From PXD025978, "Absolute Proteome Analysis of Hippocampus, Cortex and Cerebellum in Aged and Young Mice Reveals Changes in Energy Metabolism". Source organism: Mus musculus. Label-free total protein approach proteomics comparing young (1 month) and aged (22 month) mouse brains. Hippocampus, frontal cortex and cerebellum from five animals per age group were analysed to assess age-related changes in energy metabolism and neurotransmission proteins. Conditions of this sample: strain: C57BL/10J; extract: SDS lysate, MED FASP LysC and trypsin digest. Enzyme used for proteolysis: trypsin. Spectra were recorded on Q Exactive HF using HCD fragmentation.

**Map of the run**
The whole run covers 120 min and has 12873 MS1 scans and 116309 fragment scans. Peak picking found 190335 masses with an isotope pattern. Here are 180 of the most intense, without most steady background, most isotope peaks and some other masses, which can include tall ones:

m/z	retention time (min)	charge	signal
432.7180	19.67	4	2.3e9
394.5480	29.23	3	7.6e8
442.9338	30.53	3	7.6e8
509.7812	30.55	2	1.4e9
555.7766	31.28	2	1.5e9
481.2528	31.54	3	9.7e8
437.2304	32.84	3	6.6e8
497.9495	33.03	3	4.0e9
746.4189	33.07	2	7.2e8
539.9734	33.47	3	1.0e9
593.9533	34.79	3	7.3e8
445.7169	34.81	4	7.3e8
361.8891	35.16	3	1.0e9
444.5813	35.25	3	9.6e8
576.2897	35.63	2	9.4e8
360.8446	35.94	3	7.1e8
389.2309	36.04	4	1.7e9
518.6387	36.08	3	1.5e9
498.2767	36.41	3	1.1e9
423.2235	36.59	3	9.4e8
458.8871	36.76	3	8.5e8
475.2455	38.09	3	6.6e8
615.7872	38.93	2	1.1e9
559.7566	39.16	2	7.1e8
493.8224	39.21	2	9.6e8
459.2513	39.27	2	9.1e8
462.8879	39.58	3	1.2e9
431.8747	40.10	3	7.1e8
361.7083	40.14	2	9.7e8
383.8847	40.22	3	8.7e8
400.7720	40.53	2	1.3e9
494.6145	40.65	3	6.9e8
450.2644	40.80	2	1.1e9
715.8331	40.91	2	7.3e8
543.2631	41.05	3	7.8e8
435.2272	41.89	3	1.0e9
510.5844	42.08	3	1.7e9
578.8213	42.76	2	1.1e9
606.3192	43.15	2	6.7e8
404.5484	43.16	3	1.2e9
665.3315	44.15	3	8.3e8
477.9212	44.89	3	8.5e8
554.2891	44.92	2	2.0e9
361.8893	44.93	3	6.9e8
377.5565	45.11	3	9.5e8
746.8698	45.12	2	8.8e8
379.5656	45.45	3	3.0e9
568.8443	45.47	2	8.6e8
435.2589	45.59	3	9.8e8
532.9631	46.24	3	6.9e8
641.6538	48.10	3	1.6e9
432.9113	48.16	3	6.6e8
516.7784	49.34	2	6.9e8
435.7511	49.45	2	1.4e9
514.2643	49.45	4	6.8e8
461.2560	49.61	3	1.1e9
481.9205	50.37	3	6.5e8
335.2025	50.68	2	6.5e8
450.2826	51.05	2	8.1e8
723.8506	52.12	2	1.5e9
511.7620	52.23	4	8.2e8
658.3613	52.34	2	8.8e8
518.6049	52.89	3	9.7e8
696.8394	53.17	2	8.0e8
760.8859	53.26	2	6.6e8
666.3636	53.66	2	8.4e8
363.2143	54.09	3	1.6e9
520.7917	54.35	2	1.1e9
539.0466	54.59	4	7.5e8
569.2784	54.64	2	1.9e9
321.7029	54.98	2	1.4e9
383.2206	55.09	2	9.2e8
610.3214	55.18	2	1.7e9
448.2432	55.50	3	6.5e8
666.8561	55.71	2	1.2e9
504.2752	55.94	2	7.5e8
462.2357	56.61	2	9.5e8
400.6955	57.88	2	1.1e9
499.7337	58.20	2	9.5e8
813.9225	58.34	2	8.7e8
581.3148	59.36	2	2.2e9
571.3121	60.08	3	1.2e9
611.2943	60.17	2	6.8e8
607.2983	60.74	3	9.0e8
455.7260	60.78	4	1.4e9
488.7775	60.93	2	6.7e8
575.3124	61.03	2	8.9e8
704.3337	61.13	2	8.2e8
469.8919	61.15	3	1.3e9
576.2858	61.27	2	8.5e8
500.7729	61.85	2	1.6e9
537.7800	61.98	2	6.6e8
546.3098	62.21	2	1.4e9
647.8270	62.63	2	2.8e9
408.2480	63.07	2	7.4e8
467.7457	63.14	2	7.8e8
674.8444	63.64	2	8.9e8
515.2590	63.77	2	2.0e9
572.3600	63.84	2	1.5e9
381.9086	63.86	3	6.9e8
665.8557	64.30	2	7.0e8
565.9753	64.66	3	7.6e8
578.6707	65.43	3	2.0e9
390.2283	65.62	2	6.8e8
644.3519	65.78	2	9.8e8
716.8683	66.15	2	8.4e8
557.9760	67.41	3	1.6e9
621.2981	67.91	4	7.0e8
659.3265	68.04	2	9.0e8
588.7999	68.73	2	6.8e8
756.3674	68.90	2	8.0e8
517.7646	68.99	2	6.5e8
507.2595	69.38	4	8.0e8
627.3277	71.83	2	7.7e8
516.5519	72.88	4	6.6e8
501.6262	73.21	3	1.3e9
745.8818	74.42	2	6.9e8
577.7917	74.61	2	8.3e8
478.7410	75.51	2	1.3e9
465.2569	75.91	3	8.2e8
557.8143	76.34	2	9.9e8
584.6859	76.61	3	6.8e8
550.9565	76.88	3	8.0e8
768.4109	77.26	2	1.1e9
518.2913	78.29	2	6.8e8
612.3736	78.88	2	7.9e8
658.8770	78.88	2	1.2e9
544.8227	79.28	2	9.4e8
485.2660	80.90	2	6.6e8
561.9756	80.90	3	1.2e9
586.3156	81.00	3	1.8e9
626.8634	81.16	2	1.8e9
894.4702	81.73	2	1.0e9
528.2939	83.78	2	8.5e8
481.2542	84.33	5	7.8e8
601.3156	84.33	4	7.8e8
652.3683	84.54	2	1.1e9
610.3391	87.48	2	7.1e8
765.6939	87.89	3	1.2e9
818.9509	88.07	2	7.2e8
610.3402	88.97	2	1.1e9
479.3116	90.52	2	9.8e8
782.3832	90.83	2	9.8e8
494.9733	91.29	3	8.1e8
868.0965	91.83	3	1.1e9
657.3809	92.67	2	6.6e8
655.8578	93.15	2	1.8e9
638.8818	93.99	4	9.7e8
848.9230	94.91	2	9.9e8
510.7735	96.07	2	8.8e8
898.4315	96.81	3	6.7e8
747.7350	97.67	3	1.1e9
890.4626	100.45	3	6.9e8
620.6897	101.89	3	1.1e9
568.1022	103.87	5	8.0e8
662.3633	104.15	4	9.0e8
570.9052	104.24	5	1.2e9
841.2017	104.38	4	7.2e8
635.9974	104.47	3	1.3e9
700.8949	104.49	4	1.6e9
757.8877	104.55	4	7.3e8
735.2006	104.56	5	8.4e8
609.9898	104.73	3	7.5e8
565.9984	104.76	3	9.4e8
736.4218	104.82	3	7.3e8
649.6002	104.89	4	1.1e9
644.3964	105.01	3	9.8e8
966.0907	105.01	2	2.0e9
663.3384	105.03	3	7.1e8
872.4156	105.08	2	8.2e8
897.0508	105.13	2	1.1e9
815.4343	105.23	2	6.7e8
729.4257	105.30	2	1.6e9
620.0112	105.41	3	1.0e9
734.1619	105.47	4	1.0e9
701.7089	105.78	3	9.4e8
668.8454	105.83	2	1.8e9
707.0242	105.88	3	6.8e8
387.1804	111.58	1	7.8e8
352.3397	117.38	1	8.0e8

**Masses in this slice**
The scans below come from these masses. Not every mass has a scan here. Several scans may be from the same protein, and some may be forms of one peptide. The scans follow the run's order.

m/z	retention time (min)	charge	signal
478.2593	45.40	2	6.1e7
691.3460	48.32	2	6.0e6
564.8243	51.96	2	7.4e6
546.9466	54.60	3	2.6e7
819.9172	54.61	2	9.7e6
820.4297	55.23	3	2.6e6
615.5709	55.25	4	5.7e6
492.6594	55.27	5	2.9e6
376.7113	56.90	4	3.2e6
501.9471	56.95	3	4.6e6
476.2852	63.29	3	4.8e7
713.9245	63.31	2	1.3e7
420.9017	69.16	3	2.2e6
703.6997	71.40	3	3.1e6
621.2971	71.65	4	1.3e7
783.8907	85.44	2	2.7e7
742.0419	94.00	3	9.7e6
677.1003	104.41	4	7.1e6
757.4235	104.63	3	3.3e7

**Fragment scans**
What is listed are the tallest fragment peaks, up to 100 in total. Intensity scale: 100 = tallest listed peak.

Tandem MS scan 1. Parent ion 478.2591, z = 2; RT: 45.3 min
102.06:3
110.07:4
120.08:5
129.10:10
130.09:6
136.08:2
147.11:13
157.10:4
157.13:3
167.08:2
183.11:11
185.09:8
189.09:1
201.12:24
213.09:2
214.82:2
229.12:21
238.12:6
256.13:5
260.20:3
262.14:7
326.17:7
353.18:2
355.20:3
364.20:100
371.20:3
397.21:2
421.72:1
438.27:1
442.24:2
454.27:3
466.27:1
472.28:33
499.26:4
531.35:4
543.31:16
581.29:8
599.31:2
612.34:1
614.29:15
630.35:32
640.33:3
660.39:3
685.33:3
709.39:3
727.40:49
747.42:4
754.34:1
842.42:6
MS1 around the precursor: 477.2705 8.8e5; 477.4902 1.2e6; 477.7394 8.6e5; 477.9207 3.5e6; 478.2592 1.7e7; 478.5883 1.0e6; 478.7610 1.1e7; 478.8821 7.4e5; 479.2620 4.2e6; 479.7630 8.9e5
Proposed sequence: IDPSAPLDK [99%]
From: Alcohol dehydrogenase class-3 (Adh5, P28474)
Assignments: 147.11 (y1), 262.14 (y2), 472.28 (y4), 543.31 (y5), 630.35 (y6), 727.40 (y7), 364.20 (y7++), 842.42 (y8), 421.72 (y8++), 229.12 (b2), 326.17 (b3), 581.29 (b6), 129.10 (y1-H2O), 130.09 (y1-NH3), 454.27 (y4-H2O), 612.34 (y6-H2O), 709.39 (y7-H2O), 355.20 (y7-H2O++), 201.12 (a2), 157.10 (int(PS-CO)), 167.08 (int(PS-H2O)), 185.09 (int(PS)), 213.09 (int(DP)), 238.12 (int(PSA-H2O)), 256.13 (int(PSA)), 353.18 (int(PSAP)), 397.21 (int(APLD))
Likely also present: RDVAGDASESALLK/3 at m/z 477.92, with 260.20 (y2), 371.20 (b3), 442.24 (b4), 499.26 (b5), 531.35 (y5), 614.29 (b6), 660.39 (y6), 747.42 (y7)

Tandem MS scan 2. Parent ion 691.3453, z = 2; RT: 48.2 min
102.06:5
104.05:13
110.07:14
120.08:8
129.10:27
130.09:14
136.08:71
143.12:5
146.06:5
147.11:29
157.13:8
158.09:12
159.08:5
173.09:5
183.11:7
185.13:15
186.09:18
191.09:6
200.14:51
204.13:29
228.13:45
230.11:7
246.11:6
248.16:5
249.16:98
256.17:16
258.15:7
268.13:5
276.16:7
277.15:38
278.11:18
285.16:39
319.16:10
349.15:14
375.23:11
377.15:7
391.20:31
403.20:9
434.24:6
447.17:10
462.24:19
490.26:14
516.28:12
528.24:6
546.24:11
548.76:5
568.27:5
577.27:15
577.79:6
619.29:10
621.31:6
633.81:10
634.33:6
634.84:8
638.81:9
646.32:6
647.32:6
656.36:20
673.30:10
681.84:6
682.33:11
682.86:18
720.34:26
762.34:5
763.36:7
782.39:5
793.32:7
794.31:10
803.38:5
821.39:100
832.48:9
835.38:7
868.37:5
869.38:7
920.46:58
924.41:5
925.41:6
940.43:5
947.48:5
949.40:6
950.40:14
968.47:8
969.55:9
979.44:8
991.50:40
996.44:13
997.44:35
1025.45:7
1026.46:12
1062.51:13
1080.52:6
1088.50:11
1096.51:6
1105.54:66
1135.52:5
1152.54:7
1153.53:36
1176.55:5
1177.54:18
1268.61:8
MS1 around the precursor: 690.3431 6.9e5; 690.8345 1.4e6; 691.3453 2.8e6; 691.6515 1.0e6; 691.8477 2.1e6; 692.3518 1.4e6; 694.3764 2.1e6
Proposed sequence: LYNAVTTEDVEK [99%]
From: Phosphoserine aminotransferase (Psat1, Q99K85)
Assignments: 147.11 (y1), 276.16 (y2), 375.23 (y3), 490.26 (y4), 619.29 (y5), 720.34 (y6), 821.39 (y7), 920.46 (y8), 991.50 (y9), 1105.54 (y10), 1268.61 (y11), 277.15 (b2), 391.20 (b3), 462.24 (b4), 129.10 (y1-H2O), 130.09 (y1-NH3), 258.15 (y2-H2O), 803.38 (y7-H2O), 249.16 (a2), 434.24 (a4), 158.09 (int(NA-CO)), 186.09 (int(NA)), 278.11 (int(YN)), 285.16 (int(NAV)), 349.15 (int(YNA)), 447.17 (int(TTED)), 102.06 (imm. E), 136.08 (imm. Y)

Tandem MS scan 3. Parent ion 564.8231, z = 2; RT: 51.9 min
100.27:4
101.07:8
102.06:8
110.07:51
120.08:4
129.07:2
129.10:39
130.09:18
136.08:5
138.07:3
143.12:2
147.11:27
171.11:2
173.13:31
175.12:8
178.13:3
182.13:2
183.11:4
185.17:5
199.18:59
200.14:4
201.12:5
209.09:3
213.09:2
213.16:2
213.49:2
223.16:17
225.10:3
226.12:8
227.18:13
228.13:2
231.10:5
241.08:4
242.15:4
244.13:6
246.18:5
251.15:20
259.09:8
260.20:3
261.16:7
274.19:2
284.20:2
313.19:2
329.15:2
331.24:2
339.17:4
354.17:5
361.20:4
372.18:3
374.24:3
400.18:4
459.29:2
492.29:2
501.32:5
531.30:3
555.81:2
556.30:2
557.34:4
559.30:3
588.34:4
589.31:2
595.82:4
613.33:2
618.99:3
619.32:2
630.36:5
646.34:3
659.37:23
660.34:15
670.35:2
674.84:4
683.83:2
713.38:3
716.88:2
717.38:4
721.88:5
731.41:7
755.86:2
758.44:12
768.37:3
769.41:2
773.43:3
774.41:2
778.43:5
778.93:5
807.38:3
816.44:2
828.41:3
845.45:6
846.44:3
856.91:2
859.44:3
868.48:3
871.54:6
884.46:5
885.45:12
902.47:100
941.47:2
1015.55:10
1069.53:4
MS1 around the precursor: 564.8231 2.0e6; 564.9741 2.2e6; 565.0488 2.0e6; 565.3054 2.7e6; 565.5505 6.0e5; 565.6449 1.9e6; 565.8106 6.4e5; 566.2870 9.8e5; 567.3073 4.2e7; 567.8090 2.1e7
Proposed sequence: IIGNTENLVR [99%]
From: Phosphoserine aminotransferase (Psat1, Q99K85)
Assignments: 175.12 (y1), 274.19 (y2), 501.32 (y4), 630.36 (y5), 731.41 (y6), 845.45 (y7), 902.47 (y8), 1015.55 (y9), 227.18 (b2), 284.20 (b3), 613.33 (y5-NH3), 828.41 (y7-NH3), 884.46 (y8-H2O), 885.45 (y8-NH3), 199.18 (a2), 102.06 (imm. E)

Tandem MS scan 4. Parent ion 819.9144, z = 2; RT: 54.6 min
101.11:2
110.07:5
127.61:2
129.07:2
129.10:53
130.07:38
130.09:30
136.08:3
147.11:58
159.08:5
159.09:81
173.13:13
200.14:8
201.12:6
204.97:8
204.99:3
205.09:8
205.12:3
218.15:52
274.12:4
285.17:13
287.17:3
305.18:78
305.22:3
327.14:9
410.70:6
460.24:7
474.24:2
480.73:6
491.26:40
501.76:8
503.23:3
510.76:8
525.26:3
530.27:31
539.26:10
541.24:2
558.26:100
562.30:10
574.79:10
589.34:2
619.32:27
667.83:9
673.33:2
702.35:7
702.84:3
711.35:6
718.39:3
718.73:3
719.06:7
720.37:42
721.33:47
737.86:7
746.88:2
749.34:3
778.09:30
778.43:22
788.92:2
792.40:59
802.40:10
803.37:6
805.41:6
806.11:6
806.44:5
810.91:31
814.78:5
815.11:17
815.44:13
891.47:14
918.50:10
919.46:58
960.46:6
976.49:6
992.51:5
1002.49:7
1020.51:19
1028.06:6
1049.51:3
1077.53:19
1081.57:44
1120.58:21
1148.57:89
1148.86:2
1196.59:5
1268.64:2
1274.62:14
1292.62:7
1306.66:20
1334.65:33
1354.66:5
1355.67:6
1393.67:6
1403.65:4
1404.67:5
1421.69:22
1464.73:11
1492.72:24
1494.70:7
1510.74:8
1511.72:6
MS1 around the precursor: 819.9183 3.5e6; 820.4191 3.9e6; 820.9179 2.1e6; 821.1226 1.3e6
Proposed sequence: AGRSADYVVTGAWSAK [99%]
From: Phosphoserine aminotransferase (Psat1, Q99K85)
Assignments: 147.11 (y1), 218.15 (y2), 305.18 (y3), 491.26 (y4), 562.30 (y5), 619.32 (y6), 720.37 (y7), 918.50 (y9), 1081.57 (y10), 1196.59 (y11), 1354.66 (y13), 129.07 (b2), 285.17 (b3), 558.26 (b6), 721.33 (b7), 410.70 (b8++), 919.46 (b9), 460.24 (b9++), 1020.51 (b10), 510.76 (b10++), 1077.53 (b11), 539.26 (b11++), 1148.57 (b12), 574.79 (b12++), 1334.65 (b13), 667.83 (b13++), 1421.69 (b14), 711.35 (b14++), 1492.72 (b15), 129.10 (y1-H2O), 130.09 (y1-NH3), 200.14 (y2-H2O), 201.12 (y2-NH3), 287.17 (y3-H2O), 474.24 (y4-NH3), 702.35 (y7-H2O), 746.88 (y14-H2O++), 541.24 (b6-NH3), 803.37 (b8-NH3), 1002.49 (b10-H2O), 501.76 (b10-H2O++), 530.27 (b11-H2O++), 1403.65 (b14-H2O), 1404.67 (b14-NH3), 702.84 (b14-NH3++), 737.86 (b15-H2O++), 891.47 (a9), 992.51 (a10), 1120.58 (a12), 1306.66 (a13), 1464.73 (a15), 810.91 (p-H2O++), 159.08 (int(SA)), 274.12 (int(WS)), 101.11 (imm. K), 136.08 (imm. Y), 159.09 (imm. W), 1355.67 (y13 M+1)

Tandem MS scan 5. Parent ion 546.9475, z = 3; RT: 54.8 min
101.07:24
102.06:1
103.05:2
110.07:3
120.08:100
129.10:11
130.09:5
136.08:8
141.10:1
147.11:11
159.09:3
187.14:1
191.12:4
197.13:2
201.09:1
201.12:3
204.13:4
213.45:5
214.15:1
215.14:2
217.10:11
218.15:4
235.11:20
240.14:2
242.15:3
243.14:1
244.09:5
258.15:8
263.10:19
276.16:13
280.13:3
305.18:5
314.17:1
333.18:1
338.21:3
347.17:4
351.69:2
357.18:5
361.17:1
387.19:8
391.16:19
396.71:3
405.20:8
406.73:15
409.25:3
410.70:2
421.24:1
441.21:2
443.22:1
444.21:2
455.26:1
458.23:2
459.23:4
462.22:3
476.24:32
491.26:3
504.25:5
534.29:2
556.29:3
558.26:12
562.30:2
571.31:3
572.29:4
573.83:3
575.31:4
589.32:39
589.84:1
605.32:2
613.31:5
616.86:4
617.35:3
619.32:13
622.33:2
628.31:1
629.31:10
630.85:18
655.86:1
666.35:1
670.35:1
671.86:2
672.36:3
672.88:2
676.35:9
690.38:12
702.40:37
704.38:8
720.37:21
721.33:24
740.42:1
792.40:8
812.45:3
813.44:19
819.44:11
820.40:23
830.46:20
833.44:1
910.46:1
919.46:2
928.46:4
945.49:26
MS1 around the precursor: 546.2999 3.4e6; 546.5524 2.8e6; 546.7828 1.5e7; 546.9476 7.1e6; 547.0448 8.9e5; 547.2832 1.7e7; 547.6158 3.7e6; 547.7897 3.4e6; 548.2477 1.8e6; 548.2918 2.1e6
Same neutral mass as scan 4, at another charge and at about the same time. Recurring here: that scan's b9, y1, y2, y3, y4, y5, y6 and y7.
Proposed sequence: AGRSADYVVTGAWSAK [99%]
From: Phosphoserine aminotransferase (Psat1, Q99K85)
Assignments: 147.11 (y1), 218.15 (y2), 305.18 (y3), 491.26 (y4), 562.30 (y5), 619.32 (y6), 720.37 (y7), 819.44 (y8), 558.26 (b6), 721.33 (b7), 361.17 (b7++), 820.40 (b8), 410.70 (b8++), 919.46 (b9), 129.10 (y1-H2O), 130.09 (y1-NH3), 201.12 (y2-NH3), 101.07 (a2), 792.40 (a8), 240.14 (int(VTG-H2O)), 258.15 (int(VTG)), 136.08 (imm. Y), 159.09 (imm. W)

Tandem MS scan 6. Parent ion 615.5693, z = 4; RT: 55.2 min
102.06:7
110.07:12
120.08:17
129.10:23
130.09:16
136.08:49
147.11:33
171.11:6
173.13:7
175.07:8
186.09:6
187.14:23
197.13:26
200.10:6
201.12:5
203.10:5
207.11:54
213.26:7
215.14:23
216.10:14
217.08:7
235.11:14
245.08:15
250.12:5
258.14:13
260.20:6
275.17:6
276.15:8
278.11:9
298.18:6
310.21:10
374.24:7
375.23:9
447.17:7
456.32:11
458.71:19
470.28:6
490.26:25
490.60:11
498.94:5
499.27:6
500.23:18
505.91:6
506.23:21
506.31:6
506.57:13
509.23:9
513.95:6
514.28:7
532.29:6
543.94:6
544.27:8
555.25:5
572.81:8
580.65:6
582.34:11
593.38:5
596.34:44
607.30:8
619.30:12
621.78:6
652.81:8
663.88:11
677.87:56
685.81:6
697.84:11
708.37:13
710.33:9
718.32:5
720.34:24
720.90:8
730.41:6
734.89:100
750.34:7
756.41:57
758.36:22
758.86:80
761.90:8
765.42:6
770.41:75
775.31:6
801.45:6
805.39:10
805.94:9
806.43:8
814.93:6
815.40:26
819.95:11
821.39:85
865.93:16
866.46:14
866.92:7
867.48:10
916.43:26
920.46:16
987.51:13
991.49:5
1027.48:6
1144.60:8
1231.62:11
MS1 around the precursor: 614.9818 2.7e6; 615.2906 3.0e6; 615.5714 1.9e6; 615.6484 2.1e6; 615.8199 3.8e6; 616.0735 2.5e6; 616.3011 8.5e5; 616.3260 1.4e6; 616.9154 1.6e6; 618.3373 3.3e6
Relative to scan 2, this peptide measures about 1077.57 Da heavier. Shared peaks include scan 2's y1, y2, y3, y5, y6, y7, y8 and y9.
Proposed sequence: GHRSVGGIRASLYNAVTTEDVEK [90%]
From: Phosphoserine aminotransferase (Psat1, Q99K85)
Assignments: 147.11 (y1), 276.15 (y2), 375.23 (y3), 619.30 (y5), 720.34 (y6), 821.39 (y7), 920.46 (y8), 991.49 (y9), 596.34 (b12++), 677.87 (b13++), 734.89 (b14++), 770.41 (b15++), 513.95 (b15+++), 819.95 (b16++), 580.65 (b17+++), 129.10 (y1-H2O), 130.09 (y1-NH3), 258.14 (y2-H2O), 544.27 (y10-H2O++), 761.90 (b15-NH3++), 447.17 (int(TTED)), 102.06 (imm. E), 110.07 (imm. H), 136.08 (imm. Y), 514.28 (b15+++ M+1)

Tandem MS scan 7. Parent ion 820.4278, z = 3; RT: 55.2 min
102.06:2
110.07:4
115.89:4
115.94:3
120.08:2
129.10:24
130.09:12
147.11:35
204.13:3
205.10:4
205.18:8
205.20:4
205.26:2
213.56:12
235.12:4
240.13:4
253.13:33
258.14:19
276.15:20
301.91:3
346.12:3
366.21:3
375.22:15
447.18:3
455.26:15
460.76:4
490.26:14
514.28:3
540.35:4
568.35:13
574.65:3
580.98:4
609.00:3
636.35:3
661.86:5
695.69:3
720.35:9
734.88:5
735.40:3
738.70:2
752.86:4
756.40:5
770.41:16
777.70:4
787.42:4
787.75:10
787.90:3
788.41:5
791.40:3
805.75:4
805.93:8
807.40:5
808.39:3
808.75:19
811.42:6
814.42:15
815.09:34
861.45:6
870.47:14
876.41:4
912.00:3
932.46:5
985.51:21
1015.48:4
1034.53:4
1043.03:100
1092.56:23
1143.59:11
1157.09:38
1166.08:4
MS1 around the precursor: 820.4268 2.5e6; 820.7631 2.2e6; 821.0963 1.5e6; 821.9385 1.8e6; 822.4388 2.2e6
Same neutral mass as scan 6, in a different charge state and at about the same time. Recurring here: scan 6's b14++, b15++, y1, y2, y3 and y6.
Proposed sequence: GHRSVGGIRASLYNAVTTEDVEK [90%]
From: Phosphoserine aminotransferase (Psat1, Q99K85)
Assignments: 147.11 (y1), 276.15 (y2), 375.22 (y3), 490.26 (y4), 720.35 (y6), 460.76 (b9++), 734.88 (b14++), 770.41 (b15++), 870.47 (b17++), 985.51 (b19++), 1043.03 (b20++), 1092.56 (b21++), 1157.09 (b22++), 129.10 (y1-H2O), 130.09 (y1-NH3), 258.14 (y2-H2O), 811.42 (b16-NH3++), 861.45 (b17-H2O++), 912.00 (b18-H2O++), 1034.53 (b20-NH3++), 814.42 (p-H2O+++), 346.12 (int(TED)), 102.06 (imm. E), 110.07 (imm. H)

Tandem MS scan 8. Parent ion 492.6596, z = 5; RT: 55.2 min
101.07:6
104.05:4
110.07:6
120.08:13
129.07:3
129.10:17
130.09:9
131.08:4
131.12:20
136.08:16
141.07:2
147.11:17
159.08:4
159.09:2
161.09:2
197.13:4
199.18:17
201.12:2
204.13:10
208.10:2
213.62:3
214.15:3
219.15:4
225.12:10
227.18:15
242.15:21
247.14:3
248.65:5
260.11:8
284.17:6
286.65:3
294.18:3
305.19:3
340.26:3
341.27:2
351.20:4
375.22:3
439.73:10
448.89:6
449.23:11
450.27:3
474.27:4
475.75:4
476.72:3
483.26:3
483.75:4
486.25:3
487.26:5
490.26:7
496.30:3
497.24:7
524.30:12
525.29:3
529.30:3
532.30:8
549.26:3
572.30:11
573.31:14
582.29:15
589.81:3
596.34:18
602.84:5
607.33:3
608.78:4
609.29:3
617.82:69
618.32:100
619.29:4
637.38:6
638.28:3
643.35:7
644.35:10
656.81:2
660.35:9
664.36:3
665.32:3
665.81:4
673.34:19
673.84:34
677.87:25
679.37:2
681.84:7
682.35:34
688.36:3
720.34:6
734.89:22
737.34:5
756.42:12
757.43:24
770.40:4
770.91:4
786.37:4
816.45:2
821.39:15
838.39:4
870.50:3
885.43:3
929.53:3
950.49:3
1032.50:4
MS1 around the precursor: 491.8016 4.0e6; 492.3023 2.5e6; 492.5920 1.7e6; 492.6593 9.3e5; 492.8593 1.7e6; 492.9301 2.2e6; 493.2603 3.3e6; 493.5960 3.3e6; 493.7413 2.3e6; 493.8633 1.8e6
The same neutral mass as scan 7, in a different charge state and at about the same time. Shared peaks include scan 7's b14++, y1, y3 and y6.
Proposed sequence: GHRSVGGIRASLYNAVTTEDVEK [90%]
From: Phosphoserine aminotransferase (Psat1, Q99K85)
Assignments: 147.11 (y1), 375.22 (y3), 619.29 (y5), 720.34 (y6), 821.39 (y7), 596.34 (b12++), 677.87 (b13++), 734.89 (b14++), 490.26 (b14+++), 129.10 (y1-H2O), 130.09 (y1-NH3), 110.07 (imm. H), 136.08 (imm. Y)

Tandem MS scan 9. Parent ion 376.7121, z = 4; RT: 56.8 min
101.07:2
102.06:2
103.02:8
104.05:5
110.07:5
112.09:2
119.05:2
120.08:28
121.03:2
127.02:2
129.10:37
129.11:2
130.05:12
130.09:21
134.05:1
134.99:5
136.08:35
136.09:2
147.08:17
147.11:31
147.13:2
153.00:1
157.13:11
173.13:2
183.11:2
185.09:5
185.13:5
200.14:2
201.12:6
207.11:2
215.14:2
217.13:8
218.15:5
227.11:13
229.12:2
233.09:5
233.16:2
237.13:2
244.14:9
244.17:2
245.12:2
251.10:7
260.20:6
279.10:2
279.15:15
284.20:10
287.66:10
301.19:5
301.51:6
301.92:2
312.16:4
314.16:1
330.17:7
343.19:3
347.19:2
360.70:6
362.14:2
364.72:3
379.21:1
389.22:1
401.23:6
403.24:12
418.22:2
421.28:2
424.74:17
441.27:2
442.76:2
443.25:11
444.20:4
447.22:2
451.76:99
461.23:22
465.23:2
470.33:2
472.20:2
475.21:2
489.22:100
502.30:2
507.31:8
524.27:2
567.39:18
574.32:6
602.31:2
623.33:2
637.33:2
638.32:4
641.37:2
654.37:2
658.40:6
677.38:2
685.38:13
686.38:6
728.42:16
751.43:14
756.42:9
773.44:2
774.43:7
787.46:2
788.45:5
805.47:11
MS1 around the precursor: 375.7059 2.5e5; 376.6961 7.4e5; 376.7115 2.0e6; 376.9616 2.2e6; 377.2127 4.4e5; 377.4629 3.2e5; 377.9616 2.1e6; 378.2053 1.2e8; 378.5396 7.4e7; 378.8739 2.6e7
Proposed sequence: SRMNIPFRIGNAK [99%]
From: Phosphoserine aminotransferase (Psat1, Q99K85)
Assignments: 147.11 (y1), 218.15 (y2), 389.22 (y4), 502.30 (y5), 658.40 (y6), 805.47 (y7), 403.24 (y7++), 451.76 (y8++), 301.51 (y8+++), 244.14 (b2), 489.22 (b4), 245.12 (b4++), 602.31 (b5), 129.10 (y1-H2O), 130.09 (y1-NH3), 200.14 (y2-H2O), 201.12 (y2-NH3), 641.37 (y6-NH3), 788.45 (y7-NH3), 443.25 (y8-NH3++), 227.11 (b2-NH3), 472.20 (b4-NH3), 347.19 (a3), 461.23 (a4), 574.32 (a5), 401.23 (int(PFR)), 104.05 (imm. M), 112.09 (imm. R-NH3), 120.08 (imm. F), 129.11 (imm. R)

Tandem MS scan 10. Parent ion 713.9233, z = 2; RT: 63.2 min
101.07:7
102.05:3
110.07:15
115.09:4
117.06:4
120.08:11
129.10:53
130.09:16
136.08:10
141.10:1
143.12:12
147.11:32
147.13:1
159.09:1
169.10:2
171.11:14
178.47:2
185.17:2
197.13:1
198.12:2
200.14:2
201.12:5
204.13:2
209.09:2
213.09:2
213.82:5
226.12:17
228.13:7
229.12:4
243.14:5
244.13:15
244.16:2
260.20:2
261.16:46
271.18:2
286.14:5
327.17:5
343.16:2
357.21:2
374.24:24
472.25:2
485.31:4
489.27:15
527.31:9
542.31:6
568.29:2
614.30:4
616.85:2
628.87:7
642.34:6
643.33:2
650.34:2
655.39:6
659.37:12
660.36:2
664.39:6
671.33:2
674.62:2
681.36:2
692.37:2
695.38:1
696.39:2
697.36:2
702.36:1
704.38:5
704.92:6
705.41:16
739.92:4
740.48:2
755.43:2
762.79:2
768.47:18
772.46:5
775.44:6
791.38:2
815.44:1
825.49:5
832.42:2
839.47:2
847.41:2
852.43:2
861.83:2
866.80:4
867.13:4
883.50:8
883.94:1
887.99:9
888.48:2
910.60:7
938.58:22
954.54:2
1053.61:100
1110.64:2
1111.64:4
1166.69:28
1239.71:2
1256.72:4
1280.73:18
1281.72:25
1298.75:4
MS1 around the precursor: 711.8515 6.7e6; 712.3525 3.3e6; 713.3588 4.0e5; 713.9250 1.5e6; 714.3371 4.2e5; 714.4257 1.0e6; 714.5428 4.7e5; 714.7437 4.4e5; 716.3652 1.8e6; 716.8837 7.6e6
Proposed sequence: VAGASRIIGIDINK [99%]
From: Alcohol dehydrogenase class-3 (Adh5, P28474)
Assignments: 147.11 (y1), 261.16 (y2), 374.24 (y3), 489.27 (y4), 659.37 (y6), 772.46 (y7), 1256.72 (y12), 628.87 (y12++), 664.39 (y13++), 171.11 (b2), 228.13 (b3), 542.31 (b6), 655.39 (b7), 768.47 (b8), 825.49 (b9), 938.58 (b10), 1053.61 (b11), 527.31 (b11++), 1166.69 (b12), 1280.73 (b13), 129.10 (y1-H2O), 130.09 (y1-NH3), 243.14 (y2-H2O), 244.13 (y2-NH3), 357.21 (y3-NH3), 642.34 (y6-NH3), 755.43 (y7-NH3), 1239.71 (y12-NH3), 143.12 (a2), 200.14 (a3), 740.48 (a8), 704.92 (p-H2O++), 705.41 (p-NH3++), 201.12 (int(ID-CO)), 229.12 (int(ID)), 286.14 (int(GID)), 343.16 (int(DIN))

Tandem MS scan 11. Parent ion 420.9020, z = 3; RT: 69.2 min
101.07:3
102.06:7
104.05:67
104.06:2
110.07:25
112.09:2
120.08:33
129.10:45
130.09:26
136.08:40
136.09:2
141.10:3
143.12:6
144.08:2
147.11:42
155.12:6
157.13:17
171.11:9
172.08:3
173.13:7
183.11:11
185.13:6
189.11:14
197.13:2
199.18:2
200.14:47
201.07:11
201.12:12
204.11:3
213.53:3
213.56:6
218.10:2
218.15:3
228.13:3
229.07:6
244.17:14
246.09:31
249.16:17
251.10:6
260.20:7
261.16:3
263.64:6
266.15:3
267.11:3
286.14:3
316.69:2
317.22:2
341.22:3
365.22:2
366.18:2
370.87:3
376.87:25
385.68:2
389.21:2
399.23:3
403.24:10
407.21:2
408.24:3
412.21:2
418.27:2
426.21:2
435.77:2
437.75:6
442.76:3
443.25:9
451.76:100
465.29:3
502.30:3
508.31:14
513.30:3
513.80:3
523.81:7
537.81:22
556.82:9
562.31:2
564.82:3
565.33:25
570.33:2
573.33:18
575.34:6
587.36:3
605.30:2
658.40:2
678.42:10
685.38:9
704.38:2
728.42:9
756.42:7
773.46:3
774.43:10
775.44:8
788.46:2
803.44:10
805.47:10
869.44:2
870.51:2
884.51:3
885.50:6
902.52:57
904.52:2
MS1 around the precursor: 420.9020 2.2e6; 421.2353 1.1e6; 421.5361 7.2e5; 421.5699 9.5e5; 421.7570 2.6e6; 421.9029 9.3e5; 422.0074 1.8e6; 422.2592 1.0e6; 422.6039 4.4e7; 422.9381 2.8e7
Against scan 9, this peptide measures about 243.14 Da lighter. The peaks in common include scan 9's y1, y2, y4, y5, y6, y7, y7++ and y8++. Moved by the same mass: scan 9's b4 to 246.09 (b2 here).
Proposed sequence: MNIPFRIGNAK [99%]
From: Phosphoserine aminotransferase (Psat1, Q99K85)
Assignments: 147.11 (y1), 218.15 (y2), 389.21 (y4), 502.30 (y5), 658.40 (y6), 805.47 (y7), 403.24 (y7++), 902.52 (y8), 451.76 (y8++), 508.31 (y9++), 246.09 (b2), 129.10 (y1-H2O), 130.09 (y1-NH3), 200.14 (y2-H2O), 201.12 (y2-NH3), 885.50 (y8-NH3), 443.25 (y8-NH3++), 556.82 (y10-NH3++), 229.07 (b2-NH3), 218.10 (a2), 143.12 (int(IG-CO)), 171.11 (int(IG)), 228.13 (int(NI)), 685.38 (int(PFRIGN)), 104.05 (imm. M), 112.09 (imm. R-NH3), 120.08 (imm. F)

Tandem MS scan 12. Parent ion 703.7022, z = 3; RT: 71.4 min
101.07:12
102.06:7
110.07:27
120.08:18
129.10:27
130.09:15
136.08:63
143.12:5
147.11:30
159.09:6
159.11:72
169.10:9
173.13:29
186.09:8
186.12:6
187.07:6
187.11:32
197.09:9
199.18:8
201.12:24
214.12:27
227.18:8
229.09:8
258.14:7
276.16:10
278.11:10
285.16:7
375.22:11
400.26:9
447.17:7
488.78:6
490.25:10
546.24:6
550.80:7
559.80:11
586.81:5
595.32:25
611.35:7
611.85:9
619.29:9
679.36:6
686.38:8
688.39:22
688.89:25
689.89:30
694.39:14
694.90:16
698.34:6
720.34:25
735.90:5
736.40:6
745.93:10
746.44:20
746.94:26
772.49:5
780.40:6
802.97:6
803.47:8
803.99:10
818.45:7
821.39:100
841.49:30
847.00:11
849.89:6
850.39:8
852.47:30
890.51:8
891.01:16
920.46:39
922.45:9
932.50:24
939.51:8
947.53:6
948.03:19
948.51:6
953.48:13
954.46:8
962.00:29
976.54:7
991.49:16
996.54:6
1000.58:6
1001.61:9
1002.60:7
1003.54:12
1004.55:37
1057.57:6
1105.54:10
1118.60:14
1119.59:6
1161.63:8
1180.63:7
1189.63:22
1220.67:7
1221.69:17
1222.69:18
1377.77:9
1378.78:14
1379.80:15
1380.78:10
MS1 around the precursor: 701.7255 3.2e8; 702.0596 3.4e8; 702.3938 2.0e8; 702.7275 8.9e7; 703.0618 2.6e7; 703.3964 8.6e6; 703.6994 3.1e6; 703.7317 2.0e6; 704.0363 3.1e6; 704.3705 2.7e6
Compared with scan 6, this peptide measures about 350.16 Da lighter. Recurring here: that scan's y1, y2, y3, y5, y6, y7, y8 and y9. Moved by the same mass, divided by the ion's charge: that scan's b14++ to 559.80 (b11++ here), b15++ to 595.32 (b12++ here).
Proposed sequence: SVGGIRASLYNAVTTEDVEK [99%]
From: Phosphoserine aminotransferase (Psat1, Q99K85)
Assignments: 147.11 (y1), 276.16 (y2), 375.22 (y3), 490.25 (y4), 619.29 (y5), 720.34 (y6), 821.39 (y7), 920.46 (y8), 991.49 (y9), 1105.54 (y10), 962.00 (y18++), 187.11 (b2), 841.49 (b9), 1004.55 (b10), 1118.60 (b11), 559.80 (b11++), 1189.63 (b12), 595.32 (b12++), 129.10 (y1-H2O), 130.09 (y1-NH3), 258.14 (y2-H2O), 953.48 (y18-NH3++), 169.10 (b2-H2O), 550.80 (b11-H2O++), 586.81 (b12-NH3++), 159.11 (a2), 1161.63 (a12), 173.13 (int(SL-CO)), 186.09 (int(NA)), 201.12 (int(SL)), 214.12 (int(VGG)), 278.11 (int(YN)), 285.16 (int(NAV)), 447.17 (int(TTED)), 102.06 (imm. E), 136.08 (imm. Y)

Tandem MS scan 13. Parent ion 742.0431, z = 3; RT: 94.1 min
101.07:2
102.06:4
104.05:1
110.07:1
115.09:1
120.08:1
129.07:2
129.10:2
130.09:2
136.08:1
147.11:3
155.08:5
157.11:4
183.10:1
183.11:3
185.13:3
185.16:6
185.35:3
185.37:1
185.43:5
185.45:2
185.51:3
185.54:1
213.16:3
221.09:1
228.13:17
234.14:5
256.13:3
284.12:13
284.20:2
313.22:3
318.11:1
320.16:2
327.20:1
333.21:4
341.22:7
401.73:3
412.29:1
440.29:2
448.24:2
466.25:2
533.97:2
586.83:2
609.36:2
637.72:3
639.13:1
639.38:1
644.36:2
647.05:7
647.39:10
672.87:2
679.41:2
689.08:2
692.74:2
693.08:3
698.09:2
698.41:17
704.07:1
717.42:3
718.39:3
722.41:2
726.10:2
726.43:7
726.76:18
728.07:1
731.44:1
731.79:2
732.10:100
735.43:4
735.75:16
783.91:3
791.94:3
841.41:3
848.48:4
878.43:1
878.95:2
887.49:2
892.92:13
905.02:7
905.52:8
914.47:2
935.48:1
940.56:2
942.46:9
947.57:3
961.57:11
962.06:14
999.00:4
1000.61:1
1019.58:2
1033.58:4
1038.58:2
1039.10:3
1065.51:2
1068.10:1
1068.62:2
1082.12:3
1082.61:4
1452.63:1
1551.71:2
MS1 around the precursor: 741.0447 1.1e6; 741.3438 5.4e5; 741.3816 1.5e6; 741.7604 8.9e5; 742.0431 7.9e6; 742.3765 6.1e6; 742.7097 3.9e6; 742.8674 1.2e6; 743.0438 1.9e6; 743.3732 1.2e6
Proposed sequence: GAVLVCDMSSNFLSRPVDVSK [99%]
From: Phosphoserine aminotransferase (Psat1, Q99K85)
Assignments: 147.11 (y1), 234.14 (y2), 333.21 (y3), 448.24 (y4), 644.36 (y6), 887.49 (y8), 718.39 (y13++), 783.91 (y14++), 841.41 (y15++), 892.92 (y16++), 942.46 (y17++), 999.00 (y18++), 129.07 (b2), 228.13 (b3), 341.22 (b4), 440.29 (b5), 129.10 (y1-H2O), 130.09 (y1-NH3), 101.07 (a2), 313.22 (a4), 412.29 (a5), 104.05 (imm. M), 120.08 (imm. F)

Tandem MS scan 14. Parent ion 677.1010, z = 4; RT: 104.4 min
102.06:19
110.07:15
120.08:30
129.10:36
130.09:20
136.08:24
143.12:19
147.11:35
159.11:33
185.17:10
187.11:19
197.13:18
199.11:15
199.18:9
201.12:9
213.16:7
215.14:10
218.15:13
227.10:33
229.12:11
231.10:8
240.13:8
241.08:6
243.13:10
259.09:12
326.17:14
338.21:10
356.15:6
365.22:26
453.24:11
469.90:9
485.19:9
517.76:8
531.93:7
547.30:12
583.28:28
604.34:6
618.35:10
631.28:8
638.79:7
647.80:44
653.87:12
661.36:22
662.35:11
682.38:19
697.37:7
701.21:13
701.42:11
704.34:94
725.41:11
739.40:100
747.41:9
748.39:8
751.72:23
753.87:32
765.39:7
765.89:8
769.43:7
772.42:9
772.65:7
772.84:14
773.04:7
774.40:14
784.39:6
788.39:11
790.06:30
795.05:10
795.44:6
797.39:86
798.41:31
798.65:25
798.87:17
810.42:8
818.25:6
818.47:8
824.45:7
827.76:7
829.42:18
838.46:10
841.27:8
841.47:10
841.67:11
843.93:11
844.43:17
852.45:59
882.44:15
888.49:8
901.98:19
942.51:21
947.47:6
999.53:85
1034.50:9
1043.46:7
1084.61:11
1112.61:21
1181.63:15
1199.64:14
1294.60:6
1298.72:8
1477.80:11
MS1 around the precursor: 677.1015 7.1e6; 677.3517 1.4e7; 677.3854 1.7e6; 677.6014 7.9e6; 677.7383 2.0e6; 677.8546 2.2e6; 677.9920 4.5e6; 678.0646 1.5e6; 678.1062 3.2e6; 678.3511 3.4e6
Proposed sequence: [Gln->pyro-Glu]-QLLDYRGLGISVLEMSHRSSDFAK [99%]
From: Phosphoserine aminotransferase (Psat1, Q99K85)
Assignments: 147.11 (y1), 218.15 (y2), 365.22 (y3), 810.42 (y7), 947.47 (y8), 1034.50 (y9), 517.76 (y9++), 583.28 (y10++), 647.80 (y11++), 704.34 (y12++), 469.90 (y12+++), 753.87 (y13++), 797.39 (y14++), 531.93 (y14+++), 882.44 (y16++), 697.37 (y19+++), 751.72 (y20+++), 790.06 (y21+++), 827.76 (y22+++), 338.21 (b3), 453.24 (b4), 829.42 (b7), 942.51 (b8), 999.53 (b9), 1112.61 (b10), 1199.64 (b11), 1298.72 (b12), 129.10 (y1-H2O), 130.09 (y1-NH3), 201.12 (y2-NH3), 638.79 (y11-H2O++), 788.39 (y14-H2O++), 1181.63 (b11-H2O), 197.13 (a2), 1084.61 (a10), 159.11 (int(SV-CO)), 185.17 (int(VL-CO)), 187.11 (int(SV)), 213.16 (int(VL)), 215.14 (int(LE-CO)), 229.12 (int(LD)), 243.13 (int(LE)), 102.06 (imm. E), 110.07 (imm. H), 120.08 (imm. F), 136.08 (imm. Y)

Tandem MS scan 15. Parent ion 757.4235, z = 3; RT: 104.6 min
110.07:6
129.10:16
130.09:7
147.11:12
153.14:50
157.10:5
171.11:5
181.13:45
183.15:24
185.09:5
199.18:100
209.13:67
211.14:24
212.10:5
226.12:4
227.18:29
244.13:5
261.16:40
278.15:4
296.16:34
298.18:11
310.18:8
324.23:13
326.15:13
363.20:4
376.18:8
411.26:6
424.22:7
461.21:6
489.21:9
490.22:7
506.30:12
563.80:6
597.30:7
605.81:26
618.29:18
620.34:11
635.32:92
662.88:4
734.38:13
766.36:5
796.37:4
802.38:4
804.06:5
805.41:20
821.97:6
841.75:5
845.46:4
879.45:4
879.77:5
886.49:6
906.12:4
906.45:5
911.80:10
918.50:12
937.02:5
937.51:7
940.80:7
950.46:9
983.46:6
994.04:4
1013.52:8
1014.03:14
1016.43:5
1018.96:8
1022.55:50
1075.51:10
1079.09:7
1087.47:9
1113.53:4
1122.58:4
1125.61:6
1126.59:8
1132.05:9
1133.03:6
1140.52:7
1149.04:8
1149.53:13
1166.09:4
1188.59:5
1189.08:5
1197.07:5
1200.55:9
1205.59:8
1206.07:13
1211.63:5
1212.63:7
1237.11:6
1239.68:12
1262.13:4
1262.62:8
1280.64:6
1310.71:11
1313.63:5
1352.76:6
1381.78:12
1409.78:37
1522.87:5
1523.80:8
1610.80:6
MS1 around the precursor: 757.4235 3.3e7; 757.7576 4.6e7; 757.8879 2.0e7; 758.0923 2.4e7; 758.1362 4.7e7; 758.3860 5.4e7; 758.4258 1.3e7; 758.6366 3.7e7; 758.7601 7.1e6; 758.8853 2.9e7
Proposed sequence: IIGNTENLVRELLAVPNNYK [99%]
From: Phosphoserine aminotransferase (Psat1, Q99K85)
Assignments: 147.11 (y1), 310.18 (y2), 424.22 (y3), 635.32 (y5), 734.38 (y6), 805.41 (y7), 918.50 (y8), 821.97 (y14++), 886.49 (y15++), 937.02 (y16++), 994.04 (y17++), 1022.55 (y18++), 1079.09 (y19++), 227.18 (b2), 1239.68 (b11), 620.34 (b11++), 1352.76 (b12), 129.10 (y1-H2O), 130.09 (y1-NH3), 618.29 (y5-NH3), 1014.03 (y18-NH3++), 199.18 (a2), 326.15 (int(PNN)), 489.21 (int(PNNY)), 937.51 (y16++ M+1)

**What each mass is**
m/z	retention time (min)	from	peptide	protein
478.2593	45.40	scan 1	IDPSAPLDK	Adh5
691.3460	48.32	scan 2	LYNAVTTEDVEK	Psat1
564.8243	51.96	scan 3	IIGNTENLVR	Psat1
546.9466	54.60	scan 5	AGRSADYVVTGAWSAK	Psat1
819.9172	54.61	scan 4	AGRSADYVVTGAWSAK	Psat1
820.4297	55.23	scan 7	GHRSVGGIRASLYNAVTTEDVEK	Psat1
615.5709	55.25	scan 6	GHRSVGGIRASLYNAVTTEDVEK	Psat1
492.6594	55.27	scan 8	GHRSVGGIRASLYNAVTTEDVEK	Psat1
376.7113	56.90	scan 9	SRMNIPFRIGNAK	Psat1
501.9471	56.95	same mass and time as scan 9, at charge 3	SRMNIPFRIGNAK	Psat1
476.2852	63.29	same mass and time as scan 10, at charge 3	VAGASRIIGIDINK	Adh5
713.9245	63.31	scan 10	VAGASRIIGIDINK	Adh5
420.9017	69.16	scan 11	MNIPFRIGNAK	Psat1
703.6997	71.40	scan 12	SVGGIRASLYNAVTTEDVEK	Psat1
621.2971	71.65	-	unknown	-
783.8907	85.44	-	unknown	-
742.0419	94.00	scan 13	GAVLVCDMSSNFLSRPVDVSK	Psat1
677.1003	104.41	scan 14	[Gln->pyro-Glu]-QLLDYRGLGISVLEMSHRSSDFAK	Psat1
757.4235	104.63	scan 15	IIGNTENLVRELLAVPNNYK	Psat1

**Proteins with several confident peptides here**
- Scans 1 and 10: 2 peptides of Alcohol dehydrogenase class-3 (Adh5, P28474). These scans cover residues 160-168 and 213-226 of its 374 residues.
- Scans 2, 3, 4, 5, 6, 7, 8, 9, 11, 12, 13, 14 and 15: 10 peptides of Phosphoserine aminotransferase (Psat1, Q99K85). These scans cover residues 28-71, 95-110, 170-190, 299-311 and 334-356 of its 370 residues.